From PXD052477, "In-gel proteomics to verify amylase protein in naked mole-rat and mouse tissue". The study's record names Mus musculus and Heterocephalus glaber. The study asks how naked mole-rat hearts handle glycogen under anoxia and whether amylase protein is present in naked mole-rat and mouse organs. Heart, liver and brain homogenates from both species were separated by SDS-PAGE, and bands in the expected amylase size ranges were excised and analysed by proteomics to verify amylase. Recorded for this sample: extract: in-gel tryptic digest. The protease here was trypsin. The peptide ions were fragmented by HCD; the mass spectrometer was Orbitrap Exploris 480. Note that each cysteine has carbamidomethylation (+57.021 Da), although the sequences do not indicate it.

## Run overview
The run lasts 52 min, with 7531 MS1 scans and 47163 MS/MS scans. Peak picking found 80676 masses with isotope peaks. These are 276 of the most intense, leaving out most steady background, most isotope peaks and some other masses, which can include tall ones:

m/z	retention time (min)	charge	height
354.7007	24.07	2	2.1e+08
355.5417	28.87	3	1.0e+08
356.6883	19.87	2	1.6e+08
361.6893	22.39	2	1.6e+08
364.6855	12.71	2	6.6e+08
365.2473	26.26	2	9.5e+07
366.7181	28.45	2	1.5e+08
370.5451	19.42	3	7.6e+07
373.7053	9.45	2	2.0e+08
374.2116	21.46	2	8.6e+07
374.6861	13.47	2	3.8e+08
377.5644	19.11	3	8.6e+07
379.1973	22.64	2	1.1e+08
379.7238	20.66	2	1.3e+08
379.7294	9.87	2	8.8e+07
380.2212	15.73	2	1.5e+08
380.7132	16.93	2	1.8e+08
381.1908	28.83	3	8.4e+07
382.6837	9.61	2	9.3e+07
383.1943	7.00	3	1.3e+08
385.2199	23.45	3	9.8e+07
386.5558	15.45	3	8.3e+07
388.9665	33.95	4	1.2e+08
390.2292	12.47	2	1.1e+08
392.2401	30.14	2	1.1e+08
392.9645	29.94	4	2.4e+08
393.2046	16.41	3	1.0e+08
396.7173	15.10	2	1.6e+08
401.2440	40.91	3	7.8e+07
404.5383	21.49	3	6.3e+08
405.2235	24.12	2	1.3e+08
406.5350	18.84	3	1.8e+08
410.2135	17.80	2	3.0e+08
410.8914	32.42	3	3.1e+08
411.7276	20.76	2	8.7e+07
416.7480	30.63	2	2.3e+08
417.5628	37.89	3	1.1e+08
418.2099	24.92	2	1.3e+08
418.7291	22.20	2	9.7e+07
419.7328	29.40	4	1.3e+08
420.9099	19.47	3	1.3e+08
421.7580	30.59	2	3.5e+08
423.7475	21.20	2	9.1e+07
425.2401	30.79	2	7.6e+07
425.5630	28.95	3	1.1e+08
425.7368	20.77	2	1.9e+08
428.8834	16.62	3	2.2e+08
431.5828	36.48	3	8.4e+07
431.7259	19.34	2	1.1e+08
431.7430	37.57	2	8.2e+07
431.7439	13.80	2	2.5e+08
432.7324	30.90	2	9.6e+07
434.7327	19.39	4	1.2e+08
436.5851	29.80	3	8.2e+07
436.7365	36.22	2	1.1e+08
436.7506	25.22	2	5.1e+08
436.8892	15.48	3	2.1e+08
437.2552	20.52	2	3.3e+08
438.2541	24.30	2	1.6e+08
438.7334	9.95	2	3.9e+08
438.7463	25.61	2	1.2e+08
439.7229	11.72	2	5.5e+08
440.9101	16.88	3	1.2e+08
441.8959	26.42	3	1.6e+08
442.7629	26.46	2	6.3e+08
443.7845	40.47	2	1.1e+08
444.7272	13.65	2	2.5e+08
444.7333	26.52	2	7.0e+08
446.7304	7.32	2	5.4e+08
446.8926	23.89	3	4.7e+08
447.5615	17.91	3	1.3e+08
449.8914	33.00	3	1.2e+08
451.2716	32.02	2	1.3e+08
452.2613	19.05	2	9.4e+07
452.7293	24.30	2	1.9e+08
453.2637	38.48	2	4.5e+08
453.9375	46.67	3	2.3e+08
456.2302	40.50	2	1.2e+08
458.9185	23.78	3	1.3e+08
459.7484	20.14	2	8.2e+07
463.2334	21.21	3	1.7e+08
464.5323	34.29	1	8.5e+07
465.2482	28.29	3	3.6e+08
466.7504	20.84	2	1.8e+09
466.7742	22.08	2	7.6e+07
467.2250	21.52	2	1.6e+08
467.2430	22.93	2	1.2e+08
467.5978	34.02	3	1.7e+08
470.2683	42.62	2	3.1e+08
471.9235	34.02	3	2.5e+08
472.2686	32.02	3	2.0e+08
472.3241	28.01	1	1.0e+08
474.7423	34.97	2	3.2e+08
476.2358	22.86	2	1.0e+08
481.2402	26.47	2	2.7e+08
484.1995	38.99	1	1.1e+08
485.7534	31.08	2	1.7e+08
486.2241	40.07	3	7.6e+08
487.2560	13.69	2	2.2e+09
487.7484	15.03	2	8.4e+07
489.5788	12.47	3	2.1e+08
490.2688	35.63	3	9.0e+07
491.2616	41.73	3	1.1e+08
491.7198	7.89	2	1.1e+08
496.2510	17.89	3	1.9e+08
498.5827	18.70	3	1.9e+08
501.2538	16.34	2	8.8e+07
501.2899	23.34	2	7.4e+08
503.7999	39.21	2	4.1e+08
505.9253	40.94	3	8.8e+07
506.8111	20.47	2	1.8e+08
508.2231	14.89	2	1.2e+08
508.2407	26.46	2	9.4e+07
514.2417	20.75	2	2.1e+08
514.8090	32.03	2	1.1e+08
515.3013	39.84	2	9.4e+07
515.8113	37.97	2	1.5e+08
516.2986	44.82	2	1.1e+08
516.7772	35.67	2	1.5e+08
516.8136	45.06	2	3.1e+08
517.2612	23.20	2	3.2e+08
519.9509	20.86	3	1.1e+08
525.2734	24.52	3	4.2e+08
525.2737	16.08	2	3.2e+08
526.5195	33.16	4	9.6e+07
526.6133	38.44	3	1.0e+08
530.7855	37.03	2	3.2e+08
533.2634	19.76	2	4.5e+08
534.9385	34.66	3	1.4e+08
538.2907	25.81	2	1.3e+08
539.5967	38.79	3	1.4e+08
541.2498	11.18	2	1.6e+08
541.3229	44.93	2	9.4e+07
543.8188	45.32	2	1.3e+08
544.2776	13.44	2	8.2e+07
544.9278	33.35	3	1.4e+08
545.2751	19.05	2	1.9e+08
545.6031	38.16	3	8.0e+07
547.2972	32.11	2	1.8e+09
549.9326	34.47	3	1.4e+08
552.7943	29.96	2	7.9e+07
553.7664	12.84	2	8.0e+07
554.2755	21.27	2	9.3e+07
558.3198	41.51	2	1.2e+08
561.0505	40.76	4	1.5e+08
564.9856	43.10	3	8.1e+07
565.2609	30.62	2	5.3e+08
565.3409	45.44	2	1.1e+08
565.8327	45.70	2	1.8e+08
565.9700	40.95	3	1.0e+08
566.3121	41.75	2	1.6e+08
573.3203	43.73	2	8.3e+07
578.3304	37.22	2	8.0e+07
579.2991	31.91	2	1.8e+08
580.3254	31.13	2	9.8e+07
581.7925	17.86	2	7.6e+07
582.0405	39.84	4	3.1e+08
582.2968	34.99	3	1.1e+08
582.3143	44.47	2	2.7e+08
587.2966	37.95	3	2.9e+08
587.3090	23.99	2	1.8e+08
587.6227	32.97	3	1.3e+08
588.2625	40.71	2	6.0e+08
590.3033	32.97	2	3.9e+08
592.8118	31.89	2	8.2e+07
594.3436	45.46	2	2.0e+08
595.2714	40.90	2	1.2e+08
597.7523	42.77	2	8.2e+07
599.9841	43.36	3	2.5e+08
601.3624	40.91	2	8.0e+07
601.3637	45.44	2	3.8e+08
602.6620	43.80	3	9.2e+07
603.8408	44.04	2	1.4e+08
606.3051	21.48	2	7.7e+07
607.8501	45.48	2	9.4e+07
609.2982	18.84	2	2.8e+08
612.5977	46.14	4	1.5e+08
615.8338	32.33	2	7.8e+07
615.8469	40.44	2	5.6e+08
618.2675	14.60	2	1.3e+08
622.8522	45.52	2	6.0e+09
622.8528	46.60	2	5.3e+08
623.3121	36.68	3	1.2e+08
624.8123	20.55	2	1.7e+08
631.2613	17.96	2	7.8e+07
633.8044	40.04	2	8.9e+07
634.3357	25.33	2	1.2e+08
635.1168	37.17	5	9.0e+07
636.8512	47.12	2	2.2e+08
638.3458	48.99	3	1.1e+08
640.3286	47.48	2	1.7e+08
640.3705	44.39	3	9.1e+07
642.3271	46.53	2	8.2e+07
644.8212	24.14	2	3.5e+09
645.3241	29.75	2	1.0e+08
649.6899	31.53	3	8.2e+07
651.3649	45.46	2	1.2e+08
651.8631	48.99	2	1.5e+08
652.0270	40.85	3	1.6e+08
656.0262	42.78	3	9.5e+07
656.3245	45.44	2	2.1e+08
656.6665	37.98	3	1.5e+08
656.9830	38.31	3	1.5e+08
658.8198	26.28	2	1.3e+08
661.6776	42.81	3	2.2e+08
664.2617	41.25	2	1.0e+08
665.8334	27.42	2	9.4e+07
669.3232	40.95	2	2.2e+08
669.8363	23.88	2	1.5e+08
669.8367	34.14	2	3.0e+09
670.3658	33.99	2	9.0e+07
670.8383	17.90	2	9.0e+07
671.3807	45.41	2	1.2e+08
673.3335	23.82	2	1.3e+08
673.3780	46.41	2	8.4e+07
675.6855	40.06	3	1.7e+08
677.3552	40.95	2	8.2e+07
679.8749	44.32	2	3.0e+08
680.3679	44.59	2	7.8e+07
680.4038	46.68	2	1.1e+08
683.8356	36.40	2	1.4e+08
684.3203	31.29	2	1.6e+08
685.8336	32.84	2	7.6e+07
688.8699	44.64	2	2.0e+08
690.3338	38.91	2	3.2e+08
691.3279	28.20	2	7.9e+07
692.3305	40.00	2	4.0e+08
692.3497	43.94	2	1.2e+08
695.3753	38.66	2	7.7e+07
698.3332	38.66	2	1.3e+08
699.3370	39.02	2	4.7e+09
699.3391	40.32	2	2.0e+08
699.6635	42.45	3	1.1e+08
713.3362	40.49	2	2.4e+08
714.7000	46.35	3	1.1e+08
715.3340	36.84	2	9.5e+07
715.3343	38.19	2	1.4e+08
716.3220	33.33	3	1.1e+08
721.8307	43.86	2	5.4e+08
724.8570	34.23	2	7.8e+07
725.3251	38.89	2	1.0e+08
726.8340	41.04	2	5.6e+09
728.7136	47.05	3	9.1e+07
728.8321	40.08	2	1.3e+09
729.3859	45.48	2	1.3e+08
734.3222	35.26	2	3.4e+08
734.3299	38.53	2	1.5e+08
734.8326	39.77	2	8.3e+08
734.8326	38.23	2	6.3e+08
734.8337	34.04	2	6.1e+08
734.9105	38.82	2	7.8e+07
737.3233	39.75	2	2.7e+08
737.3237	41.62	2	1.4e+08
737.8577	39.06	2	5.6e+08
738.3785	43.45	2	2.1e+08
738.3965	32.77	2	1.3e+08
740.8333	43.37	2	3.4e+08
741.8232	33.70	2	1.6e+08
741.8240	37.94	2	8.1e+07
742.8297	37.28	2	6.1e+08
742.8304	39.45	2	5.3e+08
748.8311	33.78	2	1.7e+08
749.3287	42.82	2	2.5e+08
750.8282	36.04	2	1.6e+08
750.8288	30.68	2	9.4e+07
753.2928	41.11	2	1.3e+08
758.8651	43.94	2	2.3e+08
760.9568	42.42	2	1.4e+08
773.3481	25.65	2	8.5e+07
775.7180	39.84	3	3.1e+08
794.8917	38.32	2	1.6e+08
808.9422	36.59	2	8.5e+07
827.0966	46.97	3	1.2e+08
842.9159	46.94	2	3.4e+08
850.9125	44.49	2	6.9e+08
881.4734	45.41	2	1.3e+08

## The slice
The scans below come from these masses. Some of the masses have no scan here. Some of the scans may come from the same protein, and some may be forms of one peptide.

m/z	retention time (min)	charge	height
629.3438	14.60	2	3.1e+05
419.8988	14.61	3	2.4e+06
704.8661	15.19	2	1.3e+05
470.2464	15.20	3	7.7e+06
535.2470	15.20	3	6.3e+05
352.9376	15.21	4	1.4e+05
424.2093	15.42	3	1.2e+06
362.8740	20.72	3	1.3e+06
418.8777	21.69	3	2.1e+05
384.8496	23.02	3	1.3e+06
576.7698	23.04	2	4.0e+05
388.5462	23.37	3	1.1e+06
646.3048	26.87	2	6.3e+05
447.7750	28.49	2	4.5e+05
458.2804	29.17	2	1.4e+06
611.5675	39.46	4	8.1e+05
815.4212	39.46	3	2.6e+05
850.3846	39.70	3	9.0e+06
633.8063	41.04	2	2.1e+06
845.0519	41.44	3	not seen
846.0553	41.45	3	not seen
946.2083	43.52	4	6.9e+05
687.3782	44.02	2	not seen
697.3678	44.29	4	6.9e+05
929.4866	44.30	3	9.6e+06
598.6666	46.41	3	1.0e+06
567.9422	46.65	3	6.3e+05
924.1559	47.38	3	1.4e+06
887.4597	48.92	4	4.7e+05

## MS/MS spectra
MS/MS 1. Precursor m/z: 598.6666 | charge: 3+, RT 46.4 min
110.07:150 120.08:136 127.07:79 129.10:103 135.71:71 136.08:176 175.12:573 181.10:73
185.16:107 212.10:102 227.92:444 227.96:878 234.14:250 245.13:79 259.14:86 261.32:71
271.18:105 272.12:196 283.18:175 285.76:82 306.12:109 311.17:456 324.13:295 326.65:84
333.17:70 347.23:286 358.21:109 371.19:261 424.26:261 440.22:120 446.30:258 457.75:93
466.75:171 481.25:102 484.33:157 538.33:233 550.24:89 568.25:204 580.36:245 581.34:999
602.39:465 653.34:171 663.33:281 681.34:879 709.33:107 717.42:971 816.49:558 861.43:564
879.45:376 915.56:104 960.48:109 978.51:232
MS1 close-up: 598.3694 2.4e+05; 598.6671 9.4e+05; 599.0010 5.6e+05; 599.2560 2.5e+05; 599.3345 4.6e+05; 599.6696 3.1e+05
Putative peptide: EGHPFLPTVVDGVVLSK [secure, 99%]
Interpreted peaks:
  234.14 y2
  347.23 y3
  446.30 y4
  602.39 y6
  717.42 y7
  816.49 y8
  915.56 y9
  324.13 b3
  568.25 b5
  681.34 b6
  879.45 b8
  440.22 b8 2+
  978.51 b9
  129.10 y1-H2O
  306.12 b3-H2O
  550.24 b5-H2O
  663.33 b6-H2O
  861.43 b8-H2O
  960.48 b9-H2O
  653.34 a6
  245.13 PF internal
  272.12 VDG internal
  358.21 PFL internal
  371.19 VVDG internal
  110.07 Imm-H
  120.08 Imm-F

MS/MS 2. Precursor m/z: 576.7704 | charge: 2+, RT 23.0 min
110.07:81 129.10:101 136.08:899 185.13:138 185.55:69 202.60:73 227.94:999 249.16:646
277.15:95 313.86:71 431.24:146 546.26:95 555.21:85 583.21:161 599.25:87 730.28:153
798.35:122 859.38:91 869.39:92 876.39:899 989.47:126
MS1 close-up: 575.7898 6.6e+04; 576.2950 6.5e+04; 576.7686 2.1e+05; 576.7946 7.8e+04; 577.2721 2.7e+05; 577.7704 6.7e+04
Putative peptide: YLGGTDDHFK [probable, 90%]
Interpreted peaks:
  431.24 y3
  546.26 y4
  876.39 y8
  989.47 y9
  277.15 b2
  129.10 y1-H2O
  249.16 a2
  110.07 Imm-H
  136.08 Imm-Y

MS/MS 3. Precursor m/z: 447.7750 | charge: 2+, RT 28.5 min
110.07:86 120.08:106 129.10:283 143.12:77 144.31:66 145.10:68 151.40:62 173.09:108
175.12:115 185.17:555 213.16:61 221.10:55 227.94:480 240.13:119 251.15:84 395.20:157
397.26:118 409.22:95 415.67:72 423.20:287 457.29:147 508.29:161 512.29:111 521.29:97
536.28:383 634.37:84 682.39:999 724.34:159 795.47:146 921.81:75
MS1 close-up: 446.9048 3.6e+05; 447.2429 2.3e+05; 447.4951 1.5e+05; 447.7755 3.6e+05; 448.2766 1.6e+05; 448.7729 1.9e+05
Putative peptide: VIGIDHIK [favoured, 70%] / anything else [outside chance, 30%]
Interpreted peaks:
  397.26 y3
  512.29 y4
  682.39 y6
  795.47 y7
  213.16 b2
  129.10 y1-H2O
  185.17 a2
  423.20 GIDH internal
  110.07 Imm-H

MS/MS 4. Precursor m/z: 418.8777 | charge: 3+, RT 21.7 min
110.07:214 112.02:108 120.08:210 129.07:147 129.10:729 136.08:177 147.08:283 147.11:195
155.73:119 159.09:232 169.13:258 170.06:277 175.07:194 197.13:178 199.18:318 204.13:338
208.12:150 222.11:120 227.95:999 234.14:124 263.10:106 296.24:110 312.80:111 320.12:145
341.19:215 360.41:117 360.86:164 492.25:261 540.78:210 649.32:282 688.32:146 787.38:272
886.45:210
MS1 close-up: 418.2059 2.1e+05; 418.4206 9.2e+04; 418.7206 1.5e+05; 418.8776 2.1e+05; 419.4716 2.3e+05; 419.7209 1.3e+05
Putative peptide: SSPPVVDTMHGK [secure, 99%]
Interpreted peaks:
  147.11 y1
  204.13 y2
  341.19 y3
  787.38 y7
  886.45 y8
  492.25 y9 2+
  540.78 y10 2+
  360.86 y10 3+
  175.07 b2
  129.10 y1-H2O
  147.08 a2
  110.07 Imm-H

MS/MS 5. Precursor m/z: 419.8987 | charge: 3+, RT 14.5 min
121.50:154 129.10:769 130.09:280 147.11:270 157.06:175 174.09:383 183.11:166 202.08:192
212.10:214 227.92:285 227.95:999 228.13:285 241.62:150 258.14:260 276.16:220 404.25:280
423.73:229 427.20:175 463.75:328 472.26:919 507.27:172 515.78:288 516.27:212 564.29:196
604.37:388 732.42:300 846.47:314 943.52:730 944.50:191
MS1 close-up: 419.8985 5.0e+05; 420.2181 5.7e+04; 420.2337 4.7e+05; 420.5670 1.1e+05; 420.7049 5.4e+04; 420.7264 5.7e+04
Putative peptide: INSPNQSIKEK [secure, 99%]
Interpreted peaks:
  147.11 y1
  276.16 y2
  404.25 y3
  604.37 y5
  732.42 y6
  846.47 y7
  423.73 y7 2+
  943.52 y8
  472.26 y8 2+
  515.78 y9 2+
  228.13 b2
  129.10 y1-H2O
  130.09 y1-NH3
  258.14 y2-H2O
  463.75 y8-NH3 2+
  507.27 y9-NH3 2+
  564.29 y10-NH3 2+
  174.09 NS-CO internal
  202.08 NS internal
  212.10 PN internal
  427.20 SPNQ internal

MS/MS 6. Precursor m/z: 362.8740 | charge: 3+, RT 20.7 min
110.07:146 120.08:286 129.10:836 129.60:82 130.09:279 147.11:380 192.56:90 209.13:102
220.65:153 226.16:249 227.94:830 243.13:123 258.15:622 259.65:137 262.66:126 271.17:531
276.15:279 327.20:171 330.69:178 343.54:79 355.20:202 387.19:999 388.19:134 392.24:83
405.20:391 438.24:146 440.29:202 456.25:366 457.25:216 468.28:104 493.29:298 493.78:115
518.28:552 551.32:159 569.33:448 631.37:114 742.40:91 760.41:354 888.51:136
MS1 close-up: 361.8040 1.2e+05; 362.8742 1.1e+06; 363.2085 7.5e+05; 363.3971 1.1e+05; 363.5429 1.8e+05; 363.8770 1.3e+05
Putative peptide: TPKEILEEK [secure, 99%]
Interpreted peaks:
  147.11 y1
  276.15 y2
  405.20 y3
  518.28 y4
  259.65 y4 2+
  631.37 y5
  760.41 y6
  888.51 y7
  493.29 y8 2+
  327.20 b3
  456.25 b4
  569.33 b5
  129.10 y1-H2O
  130.09 y1-NH3
  258.15 y2-H2O
  387.19 y3-H2O
  742.40 y6-H2O
  438.24 b4-H2O
  551.32 b5-H2O
  226.16 PK internal
  243.13 EI internal
  355.20 PKE internal
  468.28 PKEI internal

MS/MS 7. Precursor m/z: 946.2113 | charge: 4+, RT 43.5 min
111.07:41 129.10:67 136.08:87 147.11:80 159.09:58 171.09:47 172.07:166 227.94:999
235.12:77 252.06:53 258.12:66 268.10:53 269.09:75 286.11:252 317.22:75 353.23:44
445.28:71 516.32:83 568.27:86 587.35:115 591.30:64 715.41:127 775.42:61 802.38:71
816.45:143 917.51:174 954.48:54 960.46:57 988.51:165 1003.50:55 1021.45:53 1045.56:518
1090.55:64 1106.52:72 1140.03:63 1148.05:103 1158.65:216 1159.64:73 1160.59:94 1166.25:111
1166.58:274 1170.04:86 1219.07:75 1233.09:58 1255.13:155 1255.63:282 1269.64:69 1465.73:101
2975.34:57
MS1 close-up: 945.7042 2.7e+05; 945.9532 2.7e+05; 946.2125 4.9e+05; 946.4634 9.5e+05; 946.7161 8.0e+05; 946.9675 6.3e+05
Putative peptide: NGNPNGEGLPHWPEYDQKEGYLQIGATTQAAQGLK [probable, 90%]
Interpreted peaks:
  147.11 y1
  317.22 y3
  445.28 y4
  516.32 y5
  587.35 y6
  715.41 y7
  816.45 y8
  917.51 y9
  1045.56 y11
  1158.65 y12
  1255.13 y23 2+
  1166.25 y32 3+
  172.07 b2
  286.11 b3
  129.10 y1-H2O
  268.10 b3-H2O
  269.09 b3-NH3
  258.12 a3
  235.12 PH internal
  568.27 PNGEGL internal
  136.08 Imm-Y
  159.09 Imm-W
  1166.58 y32 3+ M+1
  1255.63 y23 2+ M+1

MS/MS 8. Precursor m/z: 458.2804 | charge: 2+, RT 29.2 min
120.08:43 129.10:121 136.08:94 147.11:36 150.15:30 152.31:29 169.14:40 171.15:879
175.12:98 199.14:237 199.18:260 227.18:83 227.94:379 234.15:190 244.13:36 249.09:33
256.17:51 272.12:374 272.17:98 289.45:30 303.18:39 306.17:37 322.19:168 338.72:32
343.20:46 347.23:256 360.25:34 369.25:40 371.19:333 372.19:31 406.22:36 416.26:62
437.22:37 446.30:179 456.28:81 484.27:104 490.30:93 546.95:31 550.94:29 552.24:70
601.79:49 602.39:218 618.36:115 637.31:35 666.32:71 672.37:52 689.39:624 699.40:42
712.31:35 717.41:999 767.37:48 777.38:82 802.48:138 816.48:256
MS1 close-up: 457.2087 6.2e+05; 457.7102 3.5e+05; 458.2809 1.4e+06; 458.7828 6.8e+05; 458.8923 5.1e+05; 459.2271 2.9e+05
Relative to scan 1, this peptide measures about 878.43 Da lighter. Recurring here: that scan's y2, y3, y4, y6, y7 and y8.
Putative peptide: VVDGVVLSK [secure, 99%]
Interpreted peaks:
  147.11 y1
  234.15 y2
  347.23 y3
  446.30 y4
  602.39 y6
  717.41 y7
  816.48 y8
  199.14 b2
  371.19 b4
  129.10 y1-H2O
  171.15 a2
  343.20 a4
  256.17 GVV internal
  272.12 VDG internal
  369.25 GVVL internal

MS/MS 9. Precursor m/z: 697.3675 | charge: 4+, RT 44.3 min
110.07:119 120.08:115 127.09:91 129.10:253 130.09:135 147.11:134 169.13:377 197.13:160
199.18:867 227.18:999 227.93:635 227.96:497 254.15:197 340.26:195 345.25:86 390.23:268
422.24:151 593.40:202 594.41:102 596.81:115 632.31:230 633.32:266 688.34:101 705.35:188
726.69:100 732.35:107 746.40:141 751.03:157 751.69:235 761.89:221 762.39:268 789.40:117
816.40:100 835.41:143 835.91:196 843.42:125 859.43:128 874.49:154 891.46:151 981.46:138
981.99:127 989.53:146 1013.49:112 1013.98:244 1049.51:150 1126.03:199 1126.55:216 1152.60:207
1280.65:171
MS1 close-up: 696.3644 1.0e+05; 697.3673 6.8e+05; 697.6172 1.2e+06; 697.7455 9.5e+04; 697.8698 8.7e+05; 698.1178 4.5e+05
Putative peptide: LILPVGPAGGNQM[Oxidation]LEQYDKLQDGSVK [secure, 99%]
Interpreted peaks:
  147.11 y1
  390.23 y4
  633.32 y6
  746.40 y7
  874.49 y8
  989.53 y9
  1152.60 y10
  1280.65 y11
  705.35 y12 2+
  761.89 y13 2+
  835.41 y14 2+
  1013.49 y18 2+
  1126.03 y21 2+
  751.03 y21 3+
  816.40 y23 3+
  227.18 b2
  340.26 b3
  593.40 b6
  129.10 y1-H2O
  130.09 y1-NH3
  632.31 y11-NH3 2+
  199.18 a2
  169.13 PV-CO internal
  197.13 PV internal
  254.15 PVG internal
  422.24 PVGPA internal
  835.91 y14 2+ M+1

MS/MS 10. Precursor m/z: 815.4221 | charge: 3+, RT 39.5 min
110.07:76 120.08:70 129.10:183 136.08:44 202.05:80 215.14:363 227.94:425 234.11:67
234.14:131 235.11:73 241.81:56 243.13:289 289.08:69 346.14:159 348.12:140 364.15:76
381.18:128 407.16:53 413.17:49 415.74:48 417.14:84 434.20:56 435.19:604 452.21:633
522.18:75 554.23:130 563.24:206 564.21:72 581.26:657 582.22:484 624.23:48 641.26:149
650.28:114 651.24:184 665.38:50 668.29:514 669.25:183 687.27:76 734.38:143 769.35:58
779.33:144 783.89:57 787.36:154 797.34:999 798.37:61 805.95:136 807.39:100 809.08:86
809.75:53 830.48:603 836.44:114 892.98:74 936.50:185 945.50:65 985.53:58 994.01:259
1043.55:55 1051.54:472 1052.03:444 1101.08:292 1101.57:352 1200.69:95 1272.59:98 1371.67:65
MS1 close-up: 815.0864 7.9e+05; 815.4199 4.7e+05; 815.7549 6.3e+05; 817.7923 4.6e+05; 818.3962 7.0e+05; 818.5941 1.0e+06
Putative peptide: ELVDDSINNVRKDDPTLLSSGR via the M+1 peak [probable, 90%]
Interpreted peaks:
  830.48 y8
  415.74 y8 2+
  945.50 y9
  836.44 y15 2+
  892.98 y16 2+
  936.50 y17 2+
  994.01 y18 2+
  1051.54 y19 2+
  734.38 y20 3+
  243.13 b2
  807.39 b14 2+
  215.14 a2
  809.08 prec-H2O 3+

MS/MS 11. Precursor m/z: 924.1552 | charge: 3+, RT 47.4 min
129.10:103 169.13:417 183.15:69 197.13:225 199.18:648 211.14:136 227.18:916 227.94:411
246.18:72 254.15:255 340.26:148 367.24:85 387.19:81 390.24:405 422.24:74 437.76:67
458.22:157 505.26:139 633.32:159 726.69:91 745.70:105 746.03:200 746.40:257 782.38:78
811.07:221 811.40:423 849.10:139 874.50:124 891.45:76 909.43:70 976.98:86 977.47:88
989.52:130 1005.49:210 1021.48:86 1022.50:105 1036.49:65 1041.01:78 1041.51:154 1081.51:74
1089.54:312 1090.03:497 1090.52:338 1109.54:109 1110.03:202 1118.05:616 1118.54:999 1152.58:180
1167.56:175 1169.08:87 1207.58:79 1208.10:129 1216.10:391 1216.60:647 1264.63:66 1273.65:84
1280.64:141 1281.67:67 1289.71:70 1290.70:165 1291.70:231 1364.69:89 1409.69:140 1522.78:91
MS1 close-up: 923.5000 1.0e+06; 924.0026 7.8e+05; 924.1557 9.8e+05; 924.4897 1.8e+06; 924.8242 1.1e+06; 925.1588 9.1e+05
Relative to scan 9, this peptide measures about 16.00 Da lighter. The peaks in common include that scan's b3, y4, y6, y7, y8, y9, y10 and y11. Shifted by that mass, divided by the ion's charge: scan 9's y18 2+ to 1005.49, y21 2+ to 1118.05, y23 3+ to 811.07.
Putative peptide: LILPVGPAGGNQMLEQYDKLQDGSVK [secure, 99%]
Interpreted peaks:
  246.18 y2
  390.24 y4
  505.26 y5
  633.32 y6
  746.40 y7
  874.50 y8
  437.76 y8 2+
  989.52 y9
  1152.58 y10
  1280.64 y11
  1409.69 y12
  1522.78 y13
  891.45 y15 2+
  976.98 y17 2+
  1005.49 y18 2+
  1041.01 y19 2+
  1089.54 y20 2+
  1118.05 y21 2+
  1167.56 y22 2+
  1216.10 y23 2+
  811.07 y23 3+
  227.18 b2
  340.26 b3
  129.10 y1-H2O
  1109.54 y21-NH3 2+
  1207.58 y23-NH3 2+
  199.18 a2
  169.13 PV-CO internal
  183.15 LP-CO internal
  197.13 PV internal
  211.14 LP internal
  254.15 PVG internal
  367.24 LPVG internal
  422.24 PVGPA internal
  811.40 y23 3+ M+1
  1041.51 y19 2+ M+1
  1090.03 y20 2+ M+1
  1118.54 y21 2+ M+1
  1216.60 y23 2+ M+1

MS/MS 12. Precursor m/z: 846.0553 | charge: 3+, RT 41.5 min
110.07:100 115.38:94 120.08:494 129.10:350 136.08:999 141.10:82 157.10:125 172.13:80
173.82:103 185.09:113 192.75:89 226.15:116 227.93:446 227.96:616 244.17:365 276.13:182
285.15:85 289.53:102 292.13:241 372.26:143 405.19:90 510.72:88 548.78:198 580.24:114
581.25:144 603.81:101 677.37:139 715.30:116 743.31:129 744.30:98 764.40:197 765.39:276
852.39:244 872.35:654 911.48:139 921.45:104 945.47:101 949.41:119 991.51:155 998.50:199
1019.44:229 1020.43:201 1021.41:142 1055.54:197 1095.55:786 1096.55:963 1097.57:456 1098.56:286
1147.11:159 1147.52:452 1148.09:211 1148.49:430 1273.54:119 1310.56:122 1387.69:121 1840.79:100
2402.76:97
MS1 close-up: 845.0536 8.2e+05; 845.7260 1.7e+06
Putative peptide: APTYM[Oxidation]YEFQYQPSFSSSMKPK via the M+3 peak [probable, 90%] / AP[Oxidation]TYMYEFQYQPSFSSSMKPK via the M+3 peak [outside chance, 10%]
Interpreted peaks (top candidate):
  244.17 y2
  372.26 y3
  677.37 y6
  764.40 y7
  911.48 y8
  998.50 y9
  1095.55 y10
  580.24 b5
  743.31 b6
  872.35 b7
  1019.44 b8
  1310.56 b10
  129.10 y1-H2O
  141.10 a2
  120.08 Imm-F
  136.08 Imm-Y
  581.25 b5 M+1

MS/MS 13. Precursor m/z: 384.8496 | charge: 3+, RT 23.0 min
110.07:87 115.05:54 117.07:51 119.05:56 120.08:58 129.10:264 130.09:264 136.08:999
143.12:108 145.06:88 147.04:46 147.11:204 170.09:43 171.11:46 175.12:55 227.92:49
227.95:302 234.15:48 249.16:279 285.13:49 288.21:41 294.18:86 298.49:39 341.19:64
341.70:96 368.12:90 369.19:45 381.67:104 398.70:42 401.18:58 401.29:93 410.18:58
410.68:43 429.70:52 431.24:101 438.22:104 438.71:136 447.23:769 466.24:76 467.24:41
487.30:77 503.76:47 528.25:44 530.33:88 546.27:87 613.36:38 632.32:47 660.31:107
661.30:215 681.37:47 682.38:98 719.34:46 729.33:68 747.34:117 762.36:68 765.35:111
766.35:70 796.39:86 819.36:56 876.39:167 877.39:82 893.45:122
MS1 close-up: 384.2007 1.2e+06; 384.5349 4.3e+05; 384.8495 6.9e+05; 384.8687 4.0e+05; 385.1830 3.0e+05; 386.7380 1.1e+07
Putative peptide: YLGGTDDHFK [secure, 99%]
Interpreted peaks:
  147.11 y1
  294.18 y2
  431.24 y3
  546.27 y4
  661.30 y5
  381.67 y6 2+
  819.36 y7
  410.18 y7 2+
  129.10 y1-H2O
  130.09 y1-NH3
  401.18 y7-H2O 2+
  249.16 a2
  368.12 DDH internal
  110.07 Imm-H
  120.08 Imm-F
  136.08 Imm-Y

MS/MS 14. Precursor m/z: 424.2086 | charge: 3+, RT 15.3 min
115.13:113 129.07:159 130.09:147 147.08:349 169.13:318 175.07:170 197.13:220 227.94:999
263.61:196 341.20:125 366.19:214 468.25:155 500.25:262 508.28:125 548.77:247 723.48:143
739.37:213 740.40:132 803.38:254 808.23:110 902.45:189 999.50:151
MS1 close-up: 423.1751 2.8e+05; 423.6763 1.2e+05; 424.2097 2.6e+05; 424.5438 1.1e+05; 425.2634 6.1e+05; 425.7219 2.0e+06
Against scan 4, the neutral mass is about 15.99 Da heavier. The peaks in common include scan 4's b2 and y3. Shifted by that mass, divided by the ion's charge: scan 4's y7 to 803.38, y8 to 902.45, y9 2+ to 500.25, y10 2+ to 548.77, y10 3+ to 366.19.
Putative peptide: SSPPVVDTM[Oxidation]HGK [favoured, 80%] / anything else [outside chance, 20%]
Interpreted peaks:
  341.20 y3
  803.38 y7
  902.45 y8
  999.50 y9
  500.25 y9 2+
  548.77 y10 2+
  366.19 y10 3+
  175.07 b2
  468.25 b5
  130.09 y1-NH3
  147.08 a2
  169.13 PV-CO internal
  197.13 PV internal
  508.28 PPVVD internal

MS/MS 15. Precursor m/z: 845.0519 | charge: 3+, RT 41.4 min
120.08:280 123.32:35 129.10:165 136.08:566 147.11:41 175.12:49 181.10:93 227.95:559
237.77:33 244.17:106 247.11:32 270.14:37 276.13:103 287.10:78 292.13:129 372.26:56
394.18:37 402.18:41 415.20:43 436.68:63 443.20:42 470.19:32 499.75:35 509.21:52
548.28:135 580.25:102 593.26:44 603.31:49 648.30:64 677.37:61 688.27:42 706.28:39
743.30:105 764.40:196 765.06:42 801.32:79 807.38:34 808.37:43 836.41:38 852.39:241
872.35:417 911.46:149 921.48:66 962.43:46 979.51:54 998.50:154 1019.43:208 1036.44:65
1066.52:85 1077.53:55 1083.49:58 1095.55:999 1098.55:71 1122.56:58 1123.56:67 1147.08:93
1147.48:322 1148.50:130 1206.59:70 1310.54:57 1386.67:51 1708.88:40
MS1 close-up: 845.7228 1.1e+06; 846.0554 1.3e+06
Putative peptide: APTYM[Oxidation]YEFQYQPSFSSSMKPK [secure, 98%]
Interpreted peaks:
  147.11 y1
  244.17 y2
  372.26 y3
  677.37 y6
  764.40 y7
  911.46 y8
  998.50 y9
  499.75 y9 2+
  1095.55 y10
  548.28 y10 2+
  1386.67 y12
  270.14 b3
  580.25 b5
  743.30 b6
  872.35 b7
  1019.43 b8
  1147.48 b9
  1310.54 b10
  129.10 y1-H2O
  1077.53 y10-H2O
  1206.59 y11-NH3
  603.31 y11-H2O 2+
  415.20 b4-H2O
  276.13 FQ internal
  292.13 QY internal
  509.21 PTYM[Oxidation] internal
  593.26 PSFSSS internal
  120.08 Imm-F
  136.08 Imm-Y

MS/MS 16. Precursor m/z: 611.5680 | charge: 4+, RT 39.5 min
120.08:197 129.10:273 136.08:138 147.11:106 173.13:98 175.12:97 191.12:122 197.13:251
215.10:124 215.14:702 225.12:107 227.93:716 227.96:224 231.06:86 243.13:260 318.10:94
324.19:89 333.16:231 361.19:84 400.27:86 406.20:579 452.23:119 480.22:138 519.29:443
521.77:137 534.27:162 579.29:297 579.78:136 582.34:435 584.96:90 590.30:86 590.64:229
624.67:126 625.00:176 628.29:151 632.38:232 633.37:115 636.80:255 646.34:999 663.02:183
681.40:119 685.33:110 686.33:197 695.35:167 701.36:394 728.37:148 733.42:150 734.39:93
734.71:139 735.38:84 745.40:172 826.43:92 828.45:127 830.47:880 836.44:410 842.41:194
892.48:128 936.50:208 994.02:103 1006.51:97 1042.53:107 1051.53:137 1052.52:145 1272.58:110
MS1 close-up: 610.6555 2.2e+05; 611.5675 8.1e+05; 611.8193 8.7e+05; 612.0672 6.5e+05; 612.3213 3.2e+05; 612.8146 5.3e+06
Putative peptide: ELVDDSINNVRKDDPTLLSSGR [secure, 99%]
Interpreted peaks:
  175.12 y1
  406.20 y4
  519.29 y5
  632.38 y6
  733.42 y7
  830.47 y8
  836.44 y15 2+
  936.50 y17 2+
  624.67 y17 3+
  994.02 y18 2+
  663.02 y18 3+
  1051.53 y19 2+
  701.36 y19 3+
  734.39 y20 3+
  243.13 b2
  1042.53 y10-H2O
  521.77 y10-H2O 2+
  225.12 b2-H2O
  324.19 b3-H2O
  215.14 a2
  318.10 DDS internal
  625.00 y17 3+ M+1

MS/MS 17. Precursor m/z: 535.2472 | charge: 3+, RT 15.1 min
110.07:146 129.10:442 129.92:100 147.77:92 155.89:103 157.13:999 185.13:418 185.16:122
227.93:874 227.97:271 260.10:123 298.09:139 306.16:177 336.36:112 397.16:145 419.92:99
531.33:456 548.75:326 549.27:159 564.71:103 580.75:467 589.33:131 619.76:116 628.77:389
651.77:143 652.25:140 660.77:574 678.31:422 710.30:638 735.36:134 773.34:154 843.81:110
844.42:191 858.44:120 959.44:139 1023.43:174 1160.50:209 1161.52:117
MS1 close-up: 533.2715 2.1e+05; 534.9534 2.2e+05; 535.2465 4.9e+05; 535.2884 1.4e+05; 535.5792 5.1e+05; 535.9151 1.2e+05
Putative peptide: ALVCHDDM[Oxidation]DVREK [probable, 90%]
Interpreted peaks:
  531.33 y4
  1023.43 y8
  1160.50 y9
  580.75 y9 2+
  660.77 y10 2+
  710.30 y11 2+
  185.13 b2
  129.10 y1-H2O
  844.42 y7-CH4SO
  959.44 y8-CH4SO
  548.75 y9-CH4SO 2+
  628.77 y10-CH4SO 2+
  652.25 y10-NH3 2+
  678.31 b6-H2O
  157.13 a2
  260.10 VC internal
  110.07 Imm-H

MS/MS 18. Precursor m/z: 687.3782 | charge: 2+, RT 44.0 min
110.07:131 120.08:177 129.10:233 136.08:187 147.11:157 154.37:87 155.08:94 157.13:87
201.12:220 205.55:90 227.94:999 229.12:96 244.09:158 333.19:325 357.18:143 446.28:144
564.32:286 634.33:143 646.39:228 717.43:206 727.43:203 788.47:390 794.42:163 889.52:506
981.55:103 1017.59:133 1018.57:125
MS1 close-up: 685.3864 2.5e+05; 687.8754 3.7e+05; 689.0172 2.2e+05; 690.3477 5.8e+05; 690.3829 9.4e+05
Putative peptide: LDQQTAASLLWK [secure, 99%]
Interpreted peaks:
  147.11 y1
  333.19 y2
  446.28 y3
  646.39 y5
  717.43 y6
  788.47 y7
  889.52 y8
  1017.59 y9
  229.12 b2
  357.18 b3
  129.10 y1-H2O
  564.32 y10-H2O 2+
  201.12 a2
  244.09 DQ internal

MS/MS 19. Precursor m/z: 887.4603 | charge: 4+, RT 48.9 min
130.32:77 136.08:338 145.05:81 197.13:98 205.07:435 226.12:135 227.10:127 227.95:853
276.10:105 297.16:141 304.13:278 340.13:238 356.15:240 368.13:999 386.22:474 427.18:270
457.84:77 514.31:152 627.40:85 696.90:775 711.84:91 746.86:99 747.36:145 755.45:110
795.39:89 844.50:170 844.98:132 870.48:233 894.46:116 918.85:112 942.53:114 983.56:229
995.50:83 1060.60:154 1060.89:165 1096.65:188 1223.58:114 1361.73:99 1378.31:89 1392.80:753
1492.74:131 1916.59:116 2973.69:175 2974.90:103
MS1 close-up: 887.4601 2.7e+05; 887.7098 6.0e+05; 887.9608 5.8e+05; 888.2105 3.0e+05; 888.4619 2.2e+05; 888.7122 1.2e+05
Putative peptide: M[Oxidation]GYPEEAPYDAIHVGAAAPVVPQALIDQLKPGGR [probable, 90%]
Interpreted peaks:
  386.22 y4
  514.31 y5
  627.40 y6
  755.45 y7
  870.48 y8
  983.56 y9
  1096.65 y10
  1392.80 y13
  696.90 y13 2+
  844.50 y16 2+
  205.07 b2
  368.13 b3
  942.53 y19-NH3 2+
  304.13 b3-CH4SO
  340.13 a3
  197.13 PV internal
  226.12 PQ internal
  227.10 PE internal
  297.16 PQA internal
  356.15 PEE internal
  427.18 PEEA internal
  136.08 Imm-Y

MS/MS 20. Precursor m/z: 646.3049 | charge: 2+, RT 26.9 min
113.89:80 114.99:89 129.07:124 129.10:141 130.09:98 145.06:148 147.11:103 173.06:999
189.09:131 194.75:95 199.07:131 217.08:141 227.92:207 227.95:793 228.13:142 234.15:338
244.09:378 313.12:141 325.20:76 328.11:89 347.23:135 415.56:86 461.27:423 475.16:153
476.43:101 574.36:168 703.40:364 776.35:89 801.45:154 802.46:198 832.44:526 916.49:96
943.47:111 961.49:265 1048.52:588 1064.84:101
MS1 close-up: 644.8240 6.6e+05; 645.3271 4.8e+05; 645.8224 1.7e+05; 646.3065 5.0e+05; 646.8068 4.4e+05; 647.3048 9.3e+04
Putative peptide: DGASEEEINLSK [secure, 99%]
Interpreted peaks:
  147.11 y1
  234.15 y2
  347.23 y3
  461.27 y4
  574.36 y5
  703.40 y6
  832.44 y7
  961.49 y8
  1048.52 y9
  173.06 b2
  244.09 b3
  129.10 y1-H2O
  130.09 y1-NH3
  943.47 y8-H2O
  313.12 b4-H2O
  145.06 a2
  129.07 GA internal
  189.09 SE-CO internal
  199.07 SE-H2O internal
  217.08 SE internal
  228.13 IN internal

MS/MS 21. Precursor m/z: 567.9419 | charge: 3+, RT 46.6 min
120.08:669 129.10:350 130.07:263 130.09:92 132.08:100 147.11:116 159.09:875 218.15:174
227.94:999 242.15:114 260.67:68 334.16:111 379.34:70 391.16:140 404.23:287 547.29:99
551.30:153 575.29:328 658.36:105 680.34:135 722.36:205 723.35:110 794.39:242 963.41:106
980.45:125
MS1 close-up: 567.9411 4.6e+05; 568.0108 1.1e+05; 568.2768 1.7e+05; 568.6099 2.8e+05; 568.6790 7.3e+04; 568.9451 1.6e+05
Putative peptide: AKEM[Oxidation]VFWNEFWAK [secure, 99%]
Interpreted peaks:
  147.11 y1
  218.15 y2
  404.23 y3
  551.30 y4
  680.34 y5
  794.39 y6
  575.29 b5
  722.36 b6
  129.10 y1-H2O
  130.09 y1-NH3
  658.36 b6-CH4SO
  334.16 FW internal
  391.16 NEF internal
  120.08 Imm-F
  159.09 Imm-W

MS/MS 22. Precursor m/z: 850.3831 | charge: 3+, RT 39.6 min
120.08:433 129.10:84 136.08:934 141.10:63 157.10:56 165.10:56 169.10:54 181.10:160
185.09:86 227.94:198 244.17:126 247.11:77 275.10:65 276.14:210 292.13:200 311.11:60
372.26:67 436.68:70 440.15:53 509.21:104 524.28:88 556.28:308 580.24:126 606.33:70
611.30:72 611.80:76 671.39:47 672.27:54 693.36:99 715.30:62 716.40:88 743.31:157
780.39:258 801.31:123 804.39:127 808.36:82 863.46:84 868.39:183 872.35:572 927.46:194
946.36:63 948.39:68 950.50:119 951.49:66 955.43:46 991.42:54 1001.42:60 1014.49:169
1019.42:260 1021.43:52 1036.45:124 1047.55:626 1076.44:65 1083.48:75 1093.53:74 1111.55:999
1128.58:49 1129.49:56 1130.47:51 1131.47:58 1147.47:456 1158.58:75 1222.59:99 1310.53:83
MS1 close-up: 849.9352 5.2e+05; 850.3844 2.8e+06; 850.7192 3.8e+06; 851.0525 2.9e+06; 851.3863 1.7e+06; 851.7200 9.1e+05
Compared with scan 15, this peptide measures about 15.99 Da heavier. Shared peaks include scan 15's b5, b6, b7, b8, b9, b10, y2 and y3. Shifted by that mass: that scan's y6 to 693.36, y7 to 780.39, y8 to 927.46, y9 to 1014.49, y10 to 1111.55.
Putative peptide: APTYM[Oxidation]YEFQYQPSFSSSM[Oxidation]KPK [probable, 95%]
Interpreted peaks:
  244.17 y2
  372.26 y3
  606.33 y5
  693.36 y6
  780.39 y7
  927.46 y8
  1014.49 y9
  1111.55 y10
  556.28 y10 2+
  169.10 b2
  580.24 b5
  743.31 b6
  872.35 b7
  1019.42 b8
  1147.47 b9
  1310.53 b10
  129.10 y1-H2O
  863.46 y8-CH4SO
  950.50 y9-CH4SO
  1047.55 y10-CH4SO
  1093.53 y10-H2O
  524.28 y10-CH4SO 2+
  1222.59 y11-NH3
  611.30 y11-H2O 2+
  808.36 b7-CH4SO
  1001.42 b8-H2O
  1083.48 b9-CH4SO
  141.10 a2
  991.42 a8
  157.10 PS-CO internal
  185.09 PS internal
  276.14 FQ internal
  292.13 QY internal
  311.11 YM[Oxidation] internal
  440.15 M[Oxidation]YE internal
  509.21 PTYM[Oxidation] internal
  672.27 PTYM[Oxidation]Y internal
  801.31 PTYM[Oxidation]YE internal
  120.08 Imm-F
  136.08 Imm-Y
  611.80 y11-H2O 2+ M+1

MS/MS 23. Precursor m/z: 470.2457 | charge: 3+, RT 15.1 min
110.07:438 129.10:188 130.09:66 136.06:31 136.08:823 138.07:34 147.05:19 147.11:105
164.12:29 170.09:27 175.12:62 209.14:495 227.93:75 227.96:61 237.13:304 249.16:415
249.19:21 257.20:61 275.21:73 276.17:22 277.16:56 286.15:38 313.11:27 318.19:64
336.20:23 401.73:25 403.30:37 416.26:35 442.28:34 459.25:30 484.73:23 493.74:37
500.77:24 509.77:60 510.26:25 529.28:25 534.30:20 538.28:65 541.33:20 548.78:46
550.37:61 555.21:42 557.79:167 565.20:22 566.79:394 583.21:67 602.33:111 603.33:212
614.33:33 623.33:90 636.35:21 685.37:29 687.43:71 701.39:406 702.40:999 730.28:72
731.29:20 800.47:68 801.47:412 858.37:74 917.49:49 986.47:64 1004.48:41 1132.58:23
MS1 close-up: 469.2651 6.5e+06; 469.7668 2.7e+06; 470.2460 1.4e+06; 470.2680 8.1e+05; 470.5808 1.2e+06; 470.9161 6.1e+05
Compared with scan 13, the neutral mass is about 256.19 Da heavier. The peaks in common include scan 13's y1. Moved by the same mass, divided by the ion's charge: scan 13's y2 to 550.37 (y4 here), y3 to 687.43 (y5 here), y5 to 917.49 (y7 here), y6 2+ to 509.77 (y8 2+ here), y7 2+ to 538.28 (y9 2+ here).
Putative peptide: YLGGTDDHFKKK [secure, 99%]
Interpreted peaks:
  147.11 y1
  275.21 y2
  403.30 y3
  550.37 y4
  687.43 y5
  401.73 y6 2+
  917.49 y7
  459.25 y7 2+
  509.77 y8 2+
  538.28 y9 2+
  1132.58 y10
  566.79 y10 2+
  623.33 y11 2+
  277.16 b2
  129.10 y1-H2O
  130.09 y1-NH3
  257.20 y2-H2O
  500.77 y8-H2O 2+
  529.28 y9-H2O 2+
  557.79 y10-H2O 2+
  614.33 y11-H2O 2+
  249.16 a2
  276.17 FK internal
  110.07 Imm-H
  136.08 Imm-Y
Probable co-eluting peptide: HVVGEIQR, 2+, precursor 469.26. Ions: y1 175.12, b2 237.13, b3 336.20, y3 416.26, y5 602.33, y6 701.39, y7 800.47

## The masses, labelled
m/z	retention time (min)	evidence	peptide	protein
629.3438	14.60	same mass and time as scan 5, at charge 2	INSPNQSIKEK	Armc10
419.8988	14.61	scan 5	INSPNQSIKEK	Armc10
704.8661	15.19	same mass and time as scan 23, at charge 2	YLGGTDDHFKKK	Carboxylic ester hydrolase (A0AAX6PBI6)
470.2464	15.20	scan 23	YLGGTDDHFKKK	Carboxylic ester hydrolase (A0AAX6PBI6)
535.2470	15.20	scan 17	ALVCHDDM[Oxidation]DVREK	Armc10
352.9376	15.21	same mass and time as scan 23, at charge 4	YLGGTDDHFKKK	Carboxylic ester hydrolase (A0AAX6PBI6)
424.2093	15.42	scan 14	SSPPVVDTM[Oxidation]HGK (uncertain)	Carboxylic ester hydrolase (A0AAX6PBI6), if the peptide is right
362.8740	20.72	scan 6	TPKEILEEK	Carboxylic ester hydrolase (A0AAX6PBI6)
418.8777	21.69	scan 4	SSPPVVDTMHGK	Carboxylic ester hydrolase (A0AAX6PBI6)
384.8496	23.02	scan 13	YLGGTDDHFK	Carboxylic ester hydrolase (A0AAX6PBI6)
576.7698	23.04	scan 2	YLGGTDDHFK	Carboxylic ester hydrolase (A0AAX6PBI6)
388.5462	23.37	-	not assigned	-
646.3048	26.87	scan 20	DGASEEEINLSK	Carboxylic ester hydrolase (A0AAX6PBI6)
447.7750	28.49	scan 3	VIGIDHIK (uncertain)	Protein-L-isoaspartate(D-aspartate) O-methyltransferase (G5BMD3), if the peptide is right
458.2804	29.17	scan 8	VVDGVVLSK	Carboxylic ester hydrolase (A0AAX6PBI6)
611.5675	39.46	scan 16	ELVDDSINNVRKDDPTLLSSGR	Protein-L-isoaspartate(D-aspartate) O-methyltransferase (G5BMD3)
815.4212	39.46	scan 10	ELVDDSINNVRKDDPTLLSSGR via the M+1 peak	Protein-L-isoaspartate(D-aspartate) O-methyltransferase (G5BMD3)
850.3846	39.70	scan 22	APTYM[Oxidation]YEFQYQPSFSSSM[Oxidation]KPK	Carboxylic ester hydrolase (A0AAX6PBI6)
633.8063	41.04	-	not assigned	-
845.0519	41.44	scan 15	APTYM[Oxidation]YEFQYQPSFSSSMKPK	Carboxylic ester hydrolase (A0AAX6PBI6)
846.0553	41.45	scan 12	APTYM[Oxidation]YEFQYQPSFSSSMKPK via the M+3 peak (site uncertain)	Carboxylic ester hydrolase (A0AAX6PBI6)
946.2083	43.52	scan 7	NGNPNGEGLPHWPEYDQKEGYLQIGATTQAAQGLK	Carboxylic ester hydrolase (A0AAX6PBI6)
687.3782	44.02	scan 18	LDQQTAASLLWK	Carboxylic ester hydrolase (A0AAX6PBI6)
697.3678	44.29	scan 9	LILPVGPAGGNQM[Oxidation]LEQYDKLQDGSVK	Protein-L-isoaspartate(D-aspartate) O-methyltransferase (G5BMD3)
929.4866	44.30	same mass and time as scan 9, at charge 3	LILPVGPAGGNQM[Oxidation]LEQYDKLQDGSVK	Protein-L-isoaspartate(D-aspartate) O-methyltransferase (G5BMD3)
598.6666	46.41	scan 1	EGHPFLPTVVDGVVLSK	Carboxylic ester hydrolase (A0AAX6PBI6)
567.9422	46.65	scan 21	AKEM[Oxidation]VFWNEFWAK	Carboxylic ester hydrolase (A0AAX6PBI6)
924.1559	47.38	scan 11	LILPVGPAGGNQMLEQYDKLQDGSVK	Protein-L-isoaspartate(D-aspartate) O-methyltransferase (G5BMD3)
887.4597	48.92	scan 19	M[Oxidation]GYPEEAPYDAIHVGAAAPVVPQALIDQLKPGGR	Protein-L-isoaspartate(D-aspartate) O-methyltransferase (G5BMD3)

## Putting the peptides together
- Scans 1, 2, 4, 6, 7, 8, 12, 13, 15, 18, 20, 21, 22 and 23: 11 peptides of Carboxylic ester hydrolase (LOC101725528, A0AAX6PBI6, Heterocephalus glaber). These scans cover residues 22-33, 314-339, 372-383, 402-413, 441-461, 482-493 and 505-552 of its 566 residues. Scan 14 may belong here too.
- Scans 5 and 17: 2 peptides of Armadillo repeat-containing protein 10 isoform X1 (Armc10, A0AAX6NYI0, Heterocephalus glaber). These scans cover residues 110-120 and 286-298 of its 306 residues.
- Scans 9, 10, 11, 16 and 19: 3 peptides of Protein-L-isoaspartate(D-aspartate) O-methyltransferase (GW7_04847, G5BMD3, Heterocephalus glaber). These scans cover residues 223-244 and 254-313 of its 336 residues. Scan 3 may belong here too.